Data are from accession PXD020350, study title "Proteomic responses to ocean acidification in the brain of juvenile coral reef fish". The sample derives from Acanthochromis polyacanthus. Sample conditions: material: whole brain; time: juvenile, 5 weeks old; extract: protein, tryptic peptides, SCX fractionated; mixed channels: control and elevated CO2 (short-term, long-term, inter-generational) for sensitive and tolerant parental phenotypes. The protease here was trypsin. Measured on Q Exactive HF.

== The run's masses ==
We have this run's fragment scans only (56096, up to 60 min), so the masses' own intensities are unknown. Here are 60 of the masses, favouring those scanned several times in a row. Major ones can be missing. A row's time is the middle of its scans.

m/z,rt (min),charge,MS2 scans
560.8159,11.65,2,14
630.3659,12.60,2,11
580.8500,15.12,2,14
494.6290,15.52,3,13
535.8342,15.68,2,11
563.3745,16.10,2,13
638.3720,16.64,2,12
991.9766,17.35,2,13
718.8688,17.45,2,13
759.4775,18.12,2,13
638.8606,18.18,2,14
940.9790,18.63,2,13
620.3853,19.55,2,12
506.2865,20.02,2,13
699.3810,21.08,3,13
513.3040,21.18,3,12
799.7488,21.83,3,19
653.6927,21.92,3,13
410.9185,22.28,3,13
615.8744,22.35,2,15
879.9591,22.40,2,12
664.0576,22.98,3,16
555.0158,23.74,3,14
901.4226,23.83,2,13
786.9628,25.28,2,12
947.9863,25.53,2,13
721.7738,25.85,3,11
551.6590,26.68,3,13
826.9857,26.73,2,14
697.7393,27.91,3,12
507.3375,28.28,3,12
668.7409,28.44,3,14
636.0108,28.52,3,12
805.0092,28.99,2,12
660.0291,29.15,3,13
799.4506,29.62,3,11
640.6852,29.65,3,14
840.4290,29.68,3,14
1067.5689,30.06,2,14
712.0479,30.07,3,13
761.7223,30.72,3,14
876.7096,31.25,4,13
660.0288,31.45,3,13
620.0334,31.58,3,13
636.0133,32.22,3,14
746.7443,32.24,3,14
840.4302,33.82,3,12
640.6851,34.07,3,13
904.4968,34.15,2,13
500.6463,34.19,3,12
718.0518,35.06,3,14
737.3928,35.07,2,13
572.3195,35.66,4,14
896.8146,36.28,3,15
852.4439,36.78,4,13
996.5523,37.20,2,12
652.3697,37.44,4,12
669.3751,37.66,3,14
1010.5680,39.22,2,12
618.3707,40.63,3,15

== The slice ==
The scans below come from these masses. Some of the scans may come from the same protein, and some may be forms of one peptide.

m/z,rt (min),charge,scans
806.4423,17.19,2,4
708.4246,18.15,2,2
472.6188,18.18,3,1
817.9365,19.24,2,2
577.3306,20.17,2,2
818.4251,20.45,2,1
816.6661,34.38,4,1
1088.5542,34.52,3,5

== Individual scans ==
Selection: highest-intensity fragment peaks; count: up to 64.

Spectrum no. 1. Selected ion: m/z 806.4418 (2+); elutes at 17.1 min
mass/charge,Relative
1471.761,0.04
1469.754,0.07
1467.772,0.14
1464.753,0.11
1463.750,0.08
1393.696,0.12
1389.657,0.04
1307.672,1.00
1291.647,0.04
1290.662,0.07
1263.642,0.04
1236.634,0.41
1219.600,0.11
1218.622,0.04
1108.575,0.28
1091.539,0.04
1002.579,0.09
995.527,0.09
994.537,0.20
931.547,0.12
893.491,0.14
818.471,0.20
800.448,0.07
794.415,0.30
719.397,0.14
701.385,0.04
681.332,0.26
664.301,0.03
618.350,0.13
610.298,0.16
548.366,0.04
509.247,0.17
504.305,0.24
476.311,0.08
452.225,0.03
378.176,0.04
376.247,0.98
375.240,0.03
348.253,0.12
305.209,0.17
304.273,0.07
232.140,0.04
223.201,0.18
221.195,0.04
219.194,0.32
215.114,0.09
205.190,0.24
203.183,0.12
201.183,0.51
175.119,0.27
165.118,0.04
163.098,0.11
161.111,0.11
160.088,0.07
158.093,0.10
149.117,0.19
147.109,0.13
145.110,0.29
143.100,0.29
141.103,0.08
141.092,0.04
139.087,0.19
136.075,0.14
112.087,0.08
Top hit: (+304.21)-AQNTVIATGGYGR, almost certain
Protein: Succinate dehydrogenase [ubiquinone] flavoprotein subunit, mitochondrial (A0A3Q1G2I6)
What each peak is:
- 112.087: imm(R-NH3)
- 136.075: imm(Y)
- 158.093: y1-NH3
- 175.119: y1
- 215.114: y2-NH3
- 232.140: y2
- 348.253: a1
- 376.247: b1
- 378.176: y3-NH3
- 452.225: y4
- 476.311: a2
- 504.305: b2
- 509.247: y5
- 610.298: y6
- 618.350: b3
- 664.301: y7-NH3
- 681.332: y7
- 701.385: b4-H2O
- 719.397: b4
- 794.415: y8
- 800.448: b5-H2O
- 818.471: b5
- 893.491: y9
- 931.547: b6
- 994.537: y10
- 1002.579: b7
- 1091.539: y11-NH3
- 1108.575: y11
- 1218.622: y12-H2O
- 1219.600: y12-NH3
- 1236.634: y12

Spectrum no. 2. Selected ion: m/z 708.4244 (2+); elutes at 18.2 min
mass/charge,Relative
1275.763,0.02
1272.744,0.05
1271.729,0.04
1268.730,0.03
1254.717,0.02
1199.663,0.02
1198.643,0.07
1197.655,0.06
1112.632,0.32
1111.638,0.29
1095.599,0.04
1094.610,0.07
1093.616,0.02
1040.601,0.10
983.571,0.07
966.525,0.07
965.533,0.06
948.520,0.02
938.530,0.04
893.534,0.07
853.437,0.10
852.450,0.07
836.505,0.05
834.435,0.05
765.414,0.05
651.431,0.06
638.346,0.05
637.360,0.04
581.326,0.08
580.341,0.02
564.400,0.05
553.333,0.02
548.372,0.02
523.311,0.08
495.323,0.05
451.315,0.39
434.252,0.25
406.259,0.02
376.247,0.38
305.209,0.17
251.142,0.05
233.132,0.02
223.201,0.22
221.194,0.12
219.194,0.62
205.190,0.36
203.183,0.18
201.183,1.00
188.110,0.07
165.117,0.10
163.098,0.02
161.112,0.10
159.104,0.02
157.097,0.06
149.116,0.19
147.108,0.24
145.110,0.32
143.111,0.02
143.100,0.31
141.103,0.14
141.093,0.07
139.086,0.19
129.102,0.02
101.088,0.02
Top hit: (+304.21)-AFGGQSLK(+304.21), almost certain
Protein: Succinate dehydrogenase [ubiquinone] flavoprotein subunit, mitochondrial (A0A3Q1G2I6)
What each peak is:
- 305.209: whole tag
- 376.247: b1
- 451.315: y1
- 495.323: a2
- 523.311: b2
- 564.400: y2
- 580.341: b3
- 637.360: b4
- 651.431: y3
- 765.414: b5
- 834.435: b6-H2O
- 836.505: y5
- 852.450: b6
- 893.534: y6
- 965.533: b7
- 1040.601: y7

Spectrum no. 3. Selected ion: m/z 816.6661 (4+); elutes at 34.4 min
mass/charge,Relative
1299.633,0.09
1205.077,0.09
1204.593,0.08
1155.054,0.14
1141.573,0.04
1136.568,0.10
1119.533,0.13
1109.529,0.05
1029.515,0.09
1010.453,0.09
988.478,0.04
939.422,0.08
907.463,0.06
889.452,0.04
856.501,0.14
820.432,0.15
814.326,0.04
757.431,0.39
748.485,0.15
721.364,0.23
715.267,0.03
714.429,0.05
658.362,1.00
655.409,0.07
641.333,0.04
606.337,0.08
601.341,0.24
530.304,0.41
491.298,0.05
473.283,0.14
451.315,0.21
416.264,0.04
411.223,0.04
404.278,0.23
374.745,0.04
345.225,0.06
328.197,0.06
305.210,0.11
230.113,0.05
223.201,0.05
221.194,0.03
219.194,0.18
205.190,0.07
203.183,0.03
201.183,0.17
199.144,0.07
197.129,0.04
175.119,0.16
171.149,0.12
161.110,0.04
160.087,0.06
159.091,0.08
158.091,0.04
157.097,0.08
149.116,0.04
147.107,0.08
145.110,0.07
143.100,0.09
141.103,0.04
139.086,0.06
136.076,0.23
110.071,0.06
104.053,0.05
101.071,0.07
Top hit: (+304.21)-VSDDVSTQYPVVDHEFDAVVVGAGGAGLR, almost certain
Protein: Succinate dehydrogenase [ubiquinone] flavoprotein subunit, mitochondrial (A0A3Q1G2I6)
What each peak is:
- 101.071: imm(Q)
- 110.071: imm(H)
- 136.076: imm(Y)
- 157.097: int(VG)
- 158.091: y1-NH3
- 171.149: int(VV-CO)
- 175.119: y1
- 197.129: int(PV)
- 199.144: int(VV)
- 230.113: int(TQ)
- 305.210: whole tag
- 328.197: y3-NH3
- 345.225: y3
- 404.278: b1
- 411.223: int(PVVD)
- 416.264: y4
- 473.283: y5
- 530.304: y6
- 601.341: y7
- 606.337: b3
- 641.333: y8-NH3
- 658.362: y8
- 721.364: b4
- 757.431: y9
- 820.432: b5
- 856.501: y10
- 889.452: b6-H2O
- 907.463: b6
- 988.478: b15^2+
- 1119.533: b17^2+
- 1136.568: b8
- 1155.054: b18^2+
- 1204.593: b19^2+
- 1299.633: b9

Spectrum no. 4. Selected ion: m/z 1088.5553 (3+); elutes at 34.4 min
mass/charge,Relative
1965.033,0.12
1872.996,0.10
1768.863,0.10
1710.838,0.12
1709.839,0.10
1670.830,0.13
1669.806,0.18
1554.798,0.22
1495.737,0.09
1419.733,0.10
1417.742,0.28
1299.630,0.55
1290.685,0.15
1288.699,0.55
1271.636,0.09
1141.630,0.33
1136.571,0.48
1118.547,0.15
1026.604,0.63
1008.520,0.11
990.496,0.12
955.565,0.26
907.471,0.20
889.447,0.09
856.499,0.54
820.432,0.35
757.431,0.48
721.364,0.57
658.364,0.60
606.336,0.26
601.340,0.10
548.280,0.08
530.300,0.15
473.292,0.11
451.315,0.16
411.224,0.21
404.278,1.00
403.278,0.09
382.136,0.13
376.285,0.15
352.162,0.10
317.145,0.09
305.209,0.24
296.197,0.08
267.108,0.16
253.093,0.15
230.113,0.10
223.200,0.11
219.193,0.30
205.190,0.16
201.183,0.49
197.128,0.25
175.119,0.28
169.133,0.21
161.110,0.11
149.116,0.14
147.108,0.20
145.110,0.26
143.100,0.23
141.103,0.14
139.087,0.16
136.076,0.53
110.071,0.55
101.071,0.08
Same neutral mass as scan 3, in a different charge state and at about the same time. The peaks in common include that scan's b8, b9, y1, y6, y7, y8, y9 and y10.
Top hit: (+304.21)-VSDDVSTQYPVVDHEFDAVVVGAGGAGLR, almost certain
Protein: Succinate dehydrogenase [ubiquinone] flavoprotein subunit, mitochondrial (A0A3Q1G2I6)
What each peak is:
- 101.071: imm(Q)
- 110.071: imm(H)
- 136.076: imm(Y)
- 169.133: int(PV-CO)
- 175.119: y1
- 197.128: int(PV)
- 230.113: int(TQ)
- 253.093: int(DH)
- 267.108: int(HE)
- 296.197: int(PVV)
- 305.209: whole tag
- 317.145: int(STQ)
- 352.162: int(VDH)
- 376.285: a1
- 382.136: int(DHE)
- 404.278: b1
- 411.224: int(PVVD)
- 530.300: y6
- 548.280: int(PVVDH)
- 601.340: y7
- 606.336: b3
- 658.364: y8
- 721.364: b4
- 757.431: y9
- 820.432: b5
- 856.499: y10
- 889.447: b6-H2O
- 907.471: b6
- 955.565: y11
- 990.496: b7-H2O
- 1008.520: b7
- 1026.604: y12
- 1118.547: b8-H2O
- 1136.571: b8
- 1141.630: y13
- 1271.636: a9
- 1288.699: y14
- 1299.630: b9
- 1417.742: y15
- 1495.737: b11
- 1554.798: y16
- 1669.806: y17
- 1709.839: b13
- 1710.838: b13 13C
- 1768.863: y18
- 1965.033: y20

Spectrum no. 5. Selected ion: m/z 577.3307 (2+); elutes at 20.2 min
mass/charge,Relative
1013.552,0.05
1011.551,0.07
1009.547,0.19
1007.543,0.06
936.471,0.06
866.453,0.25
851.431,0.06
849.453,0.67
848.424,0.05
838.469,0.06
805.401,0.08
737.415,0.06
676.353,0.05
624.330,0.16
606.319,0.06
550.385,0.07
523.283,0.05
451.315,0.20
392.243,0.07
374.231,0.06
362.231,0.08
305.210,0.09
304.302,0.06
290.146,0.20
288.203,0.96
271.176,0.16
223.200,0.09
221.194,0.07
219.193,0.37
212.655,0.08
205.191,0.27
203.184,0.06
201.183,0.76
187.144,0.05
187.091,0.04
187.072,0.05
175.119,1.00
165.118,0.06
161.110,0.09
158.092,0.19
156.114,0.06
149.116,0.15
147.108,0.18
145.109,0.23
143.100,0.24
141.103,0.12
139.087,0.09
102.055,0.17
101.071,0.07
Top hit: (+304.21)-SMTIEIR, almost certain
Protein: Succinate dehydrogenase [ubiquinone] flavoprotein subunit, mitochondrial (A0A3Q1G2I6)
What each peak is:
- 102.055: imm(E)
- 158.092: y1-NH3
- 175.119: y1
- 271.176: y2-NH3
- 288.203: y2
- 305.210: whole tag
- 392.243: b1
- 523.283: b2
- 606.319: b3-H2O
- 624.330: b3
- 737.415: b4
- 866.453: b5

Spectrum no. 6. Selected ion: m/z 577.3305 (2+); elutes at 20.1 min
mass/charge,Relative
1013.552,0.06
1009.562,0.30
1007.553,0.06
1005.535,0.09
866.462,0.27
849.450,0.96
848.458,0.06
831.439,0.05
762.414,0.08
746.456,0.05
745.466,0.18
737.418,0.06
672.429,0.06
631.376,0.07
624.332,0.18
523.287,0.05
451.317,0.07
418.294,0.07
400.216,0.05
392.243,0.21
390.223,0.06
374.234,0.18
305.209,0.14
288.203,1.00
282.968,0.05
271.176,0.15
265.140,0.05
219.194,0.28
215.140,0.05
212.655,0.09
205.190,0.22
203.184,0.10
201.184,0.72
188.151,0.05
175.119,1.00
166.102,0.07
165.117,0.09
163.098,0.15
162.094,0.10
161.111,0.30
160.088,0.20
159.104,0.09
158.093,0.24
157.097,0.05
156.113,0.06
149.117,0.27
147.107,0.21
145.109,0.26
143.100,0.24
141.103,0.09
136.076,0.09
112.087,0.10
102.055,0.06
The same precursor as scan 5 and at about the same time. Recurring here: scan 5's b1, b2, b3, b4, b5, y1 and y2.
Top hit: (+304.21)-SMTIEIR, almost certain
Protein: Succinate dehydrogenase [ubiquinone] flavoprotein subunit, mitochondrial (A0A3Q1G2I6)
What each peak is:
- 102.055: imm(E)
- 112.087: imm(R-NH3)
- 158.093: y1-NH3
- 175.119: y1
- 271.176: y2-NH3
- 288.203: y2
- 392.243: b1
- 400.216: y3-NH3
- 523.287: b2
- 624.332: b3
- 631.376: y5
- 737.418: b4
- 762.414: y6
- 848.458: b5-H2O
- 866.462: b5

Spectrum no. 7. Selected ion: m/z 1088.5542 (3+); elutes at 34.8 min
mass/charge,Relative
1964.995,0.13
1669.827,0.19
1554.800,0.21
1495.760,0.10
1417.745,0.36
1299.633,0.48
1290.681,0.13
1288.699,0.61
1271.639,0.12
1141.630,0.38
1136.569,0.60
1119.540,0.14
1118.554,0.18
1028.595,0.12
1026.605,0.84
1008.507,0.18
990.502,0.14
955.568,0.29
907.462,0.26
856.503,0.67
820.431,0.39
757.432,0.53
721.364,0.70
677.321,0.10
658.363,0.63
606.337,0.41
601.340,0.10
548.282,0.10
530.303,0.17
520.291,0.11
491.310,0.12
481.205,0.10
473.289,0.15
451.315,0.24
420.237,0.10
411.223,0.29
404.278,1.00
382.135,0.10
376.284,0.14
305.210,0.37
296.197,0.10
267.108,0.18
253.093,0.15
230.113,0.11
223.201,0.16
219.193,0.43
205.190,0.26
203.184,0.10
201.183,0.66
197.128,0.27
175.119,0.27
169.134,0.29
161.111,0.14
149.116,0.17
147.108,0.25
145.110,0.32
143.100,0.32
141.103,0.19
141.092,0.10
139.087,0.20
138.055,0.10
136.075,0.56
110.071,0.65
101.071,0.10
The same precursor as scan 4 and at about the same time. Recurring here: scan 4's y11, y12, y13, y14, y15, y16, y17 and y20.
Top hit: (+304.21)-VSDDVSTQYPVVDHEFDAVVVGAGGAGLR, almost certain
Protein: Succinate dehydrogenase [ubiquinone] flavoprotein subunit, mitochondrial (A0A3Q1G2I6)
What each peak is:
- 101.071: imm(Q)
- 110.071: imm(H)
- 136.075: imm(Y)
- 169.134: int(PV-CO)
- 175.119: y1
- 197.128: int(PV)
- 230.113: int(TQ)
- 253.093: int(DH)
- 267.108: int(HE)
- 296.197: int(PVV)
- 305.210: whole tag
- 376.284: a1
- 382.135: int(DHE)
- 404.278: b1
- 411.223: int(PVVD)
- 420.237: y10-NH3^2+
- 473.289: y5
- 481.205: int(VDHE)
- 491.310: b2
- 530.303: y6
- 548.282: int(PVVDH)
- 601.340: y7
- 606.337: b3
- 658.363: y8
- 677.321: int(PVVDHE)
- 721.364: b4
- 757.432: y9
- 820.431: b5
- 856.503: y10
- 907.462: b6
- 955.568: y11
- 990.502: b7-H2O
- 1008.507: b7
- 1026.605: y12
- 1118.554: b8-H2O
- 1119.540: b17^2+
- 1136.569: b8
- 1141.630: y13
- 1271.639: a9
- 1288.699: y14
- 1299.633: b9
- 1417.745: y15
- 1495.760: b11
- 1554.800: y16
- 1669.827: y17
- 1964.995: y20

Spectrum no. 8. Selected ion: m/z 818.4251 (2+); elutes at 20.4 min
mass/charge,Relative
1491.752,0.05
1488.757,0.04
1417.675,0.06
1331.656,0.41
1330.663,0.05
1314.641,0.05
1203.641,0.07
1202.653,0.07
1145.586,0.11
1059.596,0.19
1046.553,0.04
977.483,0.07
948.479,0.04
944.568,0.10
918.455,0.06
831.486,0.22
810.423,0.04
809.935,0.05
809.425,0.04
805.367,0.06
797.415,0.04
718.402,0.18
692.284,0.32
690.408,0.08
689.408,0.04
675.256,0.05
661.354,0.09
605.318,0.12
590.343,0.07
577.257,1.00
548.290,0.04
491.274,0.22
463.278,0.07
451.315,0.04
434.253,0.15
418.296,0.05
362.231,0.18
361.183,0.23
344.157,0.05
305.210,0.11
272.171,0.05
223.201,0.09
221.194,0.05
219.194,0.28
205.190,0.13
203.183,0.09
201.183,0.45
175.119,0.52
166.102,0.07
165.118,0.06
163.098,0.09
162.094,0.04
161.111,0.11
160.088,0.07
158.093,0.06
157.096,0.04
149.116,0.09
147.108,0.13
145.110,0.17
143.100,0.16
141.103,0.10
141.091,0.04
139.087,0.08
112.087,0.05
Top hit: (+304.21)-GEGGILIN(+0.98)SEGER, almost certain
Protein: Succinate dehydrogenase [ubiquinone] flavoprotein subunit, mitochondrial (A0A3Q1G2I6)
What each peak is:
- 112.087: imm(R-NH3)
- 158.093: y1-NH3
- 175.119: y1
- 305.210: whole tag
- 344.157: y3-NH3
- 361.183: y3
- 362.231: b1
- 463.278: a2
- 491.274: b2
- 577.257: y5
- 605.318: b4
- 675.256: y6-NH3
- 690.408: a5
- 692.284: y6
- 718.402: b5
- 805.367: y7
- 809.425: precursor-H2O^2+
- 831.486: b6
- 918.455: y8
- 944.568: b7
- 1059.596: b8
- 1145.586: y11

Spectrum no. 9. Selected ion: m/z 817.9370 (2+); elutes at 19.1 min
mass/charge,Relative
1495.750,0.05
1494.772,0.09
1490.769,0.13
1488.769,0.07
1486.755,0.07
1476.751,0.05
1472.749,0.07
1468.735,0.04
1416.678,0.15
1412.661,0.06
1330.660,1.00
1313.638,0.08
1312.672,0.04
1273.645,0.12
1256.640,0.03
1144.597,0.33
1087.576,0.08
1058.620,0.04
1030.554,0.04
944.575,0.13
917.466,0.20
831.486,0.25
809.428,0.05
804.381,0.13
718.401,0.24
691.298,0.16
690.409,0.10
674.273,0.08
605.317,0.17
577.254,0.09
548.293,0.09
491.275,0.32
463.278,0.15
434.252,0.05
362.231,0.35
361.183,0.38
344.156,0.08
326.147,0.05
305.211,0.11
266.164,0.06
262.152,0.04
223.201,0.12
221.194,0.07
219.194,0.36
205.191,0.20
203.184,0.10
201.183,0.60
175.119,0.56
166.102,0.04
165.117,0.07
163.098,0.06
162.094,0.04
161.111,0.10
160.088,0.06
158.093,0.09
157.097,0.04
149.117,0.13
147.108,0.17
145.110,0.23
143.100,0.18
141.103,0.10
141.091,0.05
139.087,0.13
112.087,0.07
Relative to scan 8, the neutral mass is about 0.98 Da lighter. Recurring here: scan 8's b2, b4, b5, b6, b7, y1, y3 and y5. Shifted by that mass: that scan's b8 to 1058.620, y6 to 691.298, y7 to 804.381, y8 to 917.466, y11 to 1144.597.
Top hit: (+304.21)-GEGGILINSEGER, almost certain
Protein: Succinate dehydrogenase [ubiquinone] flavoprotein subunit, mitochondrial (A0A3Q1G2I6)
What each peak is:
- 112.087: imm(R-NH3)
- 158.093: y1-NH3
- 175.119: y1
- 305.211: whole tag
- 344.156: y3-NH3
- 361.183: y3
- 362.231: b1
- 463.278: a2
- 491.275: b2
- 548.293: b3
- 577.254: y5
- 605.317: b4
- 674.273: y6-NH3
- 690.409: a5
- 691.298: y6
- 718.401: b5
- 804.381: y7
- 809.428: precursor-NH3^2+
- 831.486: b6
- 917.466: y8
- 944.575: b7
- 1030.554: y9
- 1058.620: b8
- 1087.576: y10
- 1144.597: y11
- 1273.645: y12

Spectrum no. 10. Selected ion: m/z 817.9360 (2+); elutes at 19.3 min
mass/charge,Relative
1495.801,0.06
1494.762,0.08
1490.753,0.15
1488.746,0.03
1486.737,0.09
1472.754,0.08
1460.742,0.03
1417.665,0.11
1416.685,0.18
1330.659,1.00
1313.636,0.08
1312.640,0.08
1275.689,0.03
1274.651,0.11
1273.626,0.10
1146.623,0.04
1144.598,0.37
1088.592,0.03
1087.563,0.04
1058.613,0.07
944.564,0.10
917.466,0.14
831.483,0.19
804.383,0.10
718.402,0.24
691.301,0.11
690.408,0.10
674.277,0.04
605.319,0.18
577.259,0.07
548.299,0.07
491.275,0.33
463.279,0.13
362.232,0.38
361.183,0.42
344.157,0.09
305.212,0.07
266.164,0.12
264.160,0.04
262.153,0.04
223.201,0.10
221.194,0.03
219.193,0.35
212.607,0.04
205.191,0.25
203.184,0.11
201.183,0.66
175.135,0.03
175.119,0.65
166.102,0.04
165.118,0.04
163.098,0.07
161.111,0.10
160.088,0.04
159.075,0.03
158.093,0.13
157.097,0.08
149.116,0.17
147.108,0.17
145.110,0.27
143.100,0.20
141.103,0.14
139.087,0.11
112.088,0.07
Same precursor as scan 9 and at about the same time. Shared peaks include that scan's y3, y5, y6, y7, y8, y10, y11 and y12.
Top hit: (+304.21)-GEGGILINSEGER, almost certain
Protein: Succinate dehydrogenase [ubiquinone] flavoprotein subunit, mitochondrial (A0A3Q1G2I6)
What each peak is:
- 112.088: imm(R-NH3)
- 158.093: y1-NH3
- 175.119: y1
- 305.212: whole tag
- 344.157: y3-NH3
- 361.183: y3
- 362.232: b1
- 463.279: a2
- 491.275: b2
- 548.299: b3
- 577.259: y5
- 605.319: b4
- 674.277: y6-NH3
- 690.408: a5
- 691.301: y6
- 718.402: b5
- 804.383: y7
- 831.483: b6
- 917.466: y8
- 944.564: b7
- 1058.613: b8
- 1087.563: y10
- 1144.598: y11
- 1273.626: y12
- 1460.742: b12

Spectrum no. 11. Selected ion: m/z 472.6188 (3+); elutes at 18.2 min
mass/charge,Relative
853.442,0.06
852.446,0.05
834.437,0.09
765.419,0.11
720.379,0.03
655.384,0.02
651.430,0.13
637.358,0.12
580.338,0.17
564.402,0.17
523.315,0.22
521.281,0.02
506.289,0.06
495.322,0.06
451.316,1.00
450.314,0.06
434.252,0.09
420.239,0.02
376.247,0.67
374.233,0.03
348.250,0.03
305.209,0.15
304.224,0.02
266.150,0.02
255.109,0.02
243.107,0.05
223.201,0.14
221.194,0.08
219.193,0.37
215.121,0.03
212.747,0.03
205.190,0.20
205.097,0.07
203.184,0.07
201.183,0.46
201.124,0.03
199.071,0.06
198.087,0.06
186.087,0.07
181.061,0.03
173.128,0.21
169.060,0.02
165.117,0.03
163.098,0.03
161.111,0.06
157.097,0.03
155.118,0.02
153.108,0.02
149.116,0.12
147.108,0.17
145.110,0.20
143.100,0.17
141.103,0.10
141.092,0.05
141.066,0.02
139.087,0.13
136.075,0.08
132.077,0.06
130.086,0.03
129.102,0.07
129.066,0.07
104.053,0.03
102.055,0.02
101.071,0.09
Same neutral mass as scan 2, in a different charge state and at about the same time. Recurring here: that scan's b2, b3, b4, b5, b6, y1, y2 and y3.
Top hit: (+304.21)-AFGGQSLK(+304.21), almost certain
Protein: Succinate dehydrogenase [ubiquinone] flavoprotein subunit, mitochondrial (A0A3Q1G2I6)
What each peak is:
- 101.071: imm(Q)
- 173.128: int(SL-CO)
- 186.087: int(GQ)
- 201.124: int(SL)
- 205.097: int(FG)
- 243.107: int(GGQ)
- 305.209: whole tag
- 348.250: a1
- 376.247: b1
- 451.316: y1
- 495.322: a2
- 523.315: b2
- 564.402: y2
- 580.338: b3
- 637.358: b4
- 651.430: y3
- 765.419: b5
- 834.437: b6-H2O
- 852.446: b6
- 853.442: b6 13C

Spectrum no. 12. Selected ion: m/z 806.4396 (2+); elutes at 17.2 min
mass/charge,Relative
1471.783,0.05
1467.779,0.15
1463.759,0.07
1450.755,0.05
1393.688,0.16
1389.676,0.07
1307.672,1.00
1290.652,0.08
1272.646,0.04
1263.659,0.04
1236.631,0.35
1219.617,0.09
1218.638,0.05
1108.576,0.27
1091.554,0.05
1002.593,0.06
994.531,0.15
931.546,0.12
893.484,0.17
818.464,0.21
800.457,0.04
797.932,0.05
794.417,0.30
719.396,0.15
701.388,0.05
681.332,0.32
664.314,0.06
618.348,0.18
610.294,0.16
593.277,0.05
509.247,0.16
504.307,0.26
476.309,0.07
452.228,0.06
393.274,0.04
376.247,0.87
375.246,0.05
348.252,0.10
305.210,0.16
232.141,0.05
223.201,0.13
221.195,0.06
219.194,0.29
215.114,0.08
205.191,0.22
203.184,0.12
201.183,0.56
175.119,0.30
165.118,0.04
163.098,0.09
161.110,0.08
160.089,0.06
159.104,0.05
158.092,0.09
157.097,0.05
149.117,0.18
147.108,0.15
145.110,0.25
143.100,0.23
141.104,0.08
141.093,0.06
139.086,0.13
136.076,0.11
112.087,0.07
Same precursor as scan 1 and at about the same time. The peaks in common include scan 1's y5, y6, y7, y8, y9, y10, y11 and y12.
Top hit: (+304.21)-AQNTVIATGGYGR, almost certain
Protein: Succinate dehydrogenase [ubiquinone] flavoprotein subunit, mitochondrial (A0A3Q1G2I6)
What each peak is:
- 112.087: imm(R-NH3)
- 136.076: imm(Y)
- 158.092: y1-NH3
- 175.119: y1
- 215.114: y2-NH3
- 232.141: y2
- 348.252: a1
- 376.247: b1
- 452.228: y4
- 476.309: a2
- 504.307: b2
- 509.247: y5
- 610.294: y6
- 618.348: b3
- 664.314: y7-NH3
- 681.332: y7
- 701.388: b4-H2O
- 719.396: b4
- 794.417: y8
- 797.932: precursor-NH3^2+
- 800.457: b5-H2O
- 818.464: b5
- 893.484: y9
- 931.546: b6
- 994.531: y10
- 1002.593: b7
- 1091.554: y11-NH3
- 1108.576: y11
- 1218.638: y12-H2O
- 1219.617: y12-NH3
- 1236.631: y12

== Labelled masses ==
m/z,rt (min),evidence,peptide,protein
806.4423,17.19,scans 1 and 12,(+304.21)-AQNTVIATGGYGR,"Succinate dehydrogenase [ubiquinone] flavoprotein subunit, mitochondrial (A0A3Q1G2I6)"
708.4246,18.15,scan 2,(+304.21)-AFGGQSLK(+304.21),"Succinate dehydrogenase [ubiquinone] flavoprotein subunit, mitochondrial (A0A3Q1G2I6)"
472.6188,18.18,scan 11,(+304.21)-AFGGQSLK(+304.21),"Succinate dehydrogenase [ubiquinone] flavoprotein subunit, mitochondrial (A0A3Q1G2I6)"
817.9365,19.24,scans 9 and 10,(+304.21)-GEGGILINSEGER,"Succinate dehydrogenase [ubiquinone] flavoprotein subunit, mitochondrial (A0A3Q1G2I6)"
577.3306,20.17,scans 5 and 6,(+304.21)-SMTIEIR,"Succinate dehydrogenase [ubiquinone] flavoprotein subunit, mitochondrial (A0A3Q1G2I6)"
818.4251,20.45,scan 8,(+304.21)-GEGGILIN(+0.98)SEGER,"Succinate dehydrogenase [ubiquinone] flavoprotein subunit, mitochondrial (A0A3Q1G2I6)"
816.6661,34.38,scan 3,(+304.21)-VSDDVSTQYPVVDHEFDAVVVGAGGAGLR,"Succinate dehydrogenase [ubiquinone] flavoprotein subunit, mitochondrial (A0A3Q1G2I6)"
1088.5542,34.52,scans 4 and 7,(+304.21)-VSDDVSTQYPVVDHEFDAVVVGAGGAGLR,"Succinate dehydrogenase [ubiquinone] flavoprotein subunit, mitochondrial (A0A3Q1G2I6)"

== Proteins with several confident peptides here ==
- Scans 1, 2, 3, 4, 5, 6, 7, 8, 9, 10, 11 and 12: 5 peptides of Succinate dehydrogenase [ubiquinone] flavoprotein subunit, mitochondrial (A0A3Q1G2I6). These scans cover residues 46-74, 171-178, 248-260, 312-324 and 345-351 of its 663 residues.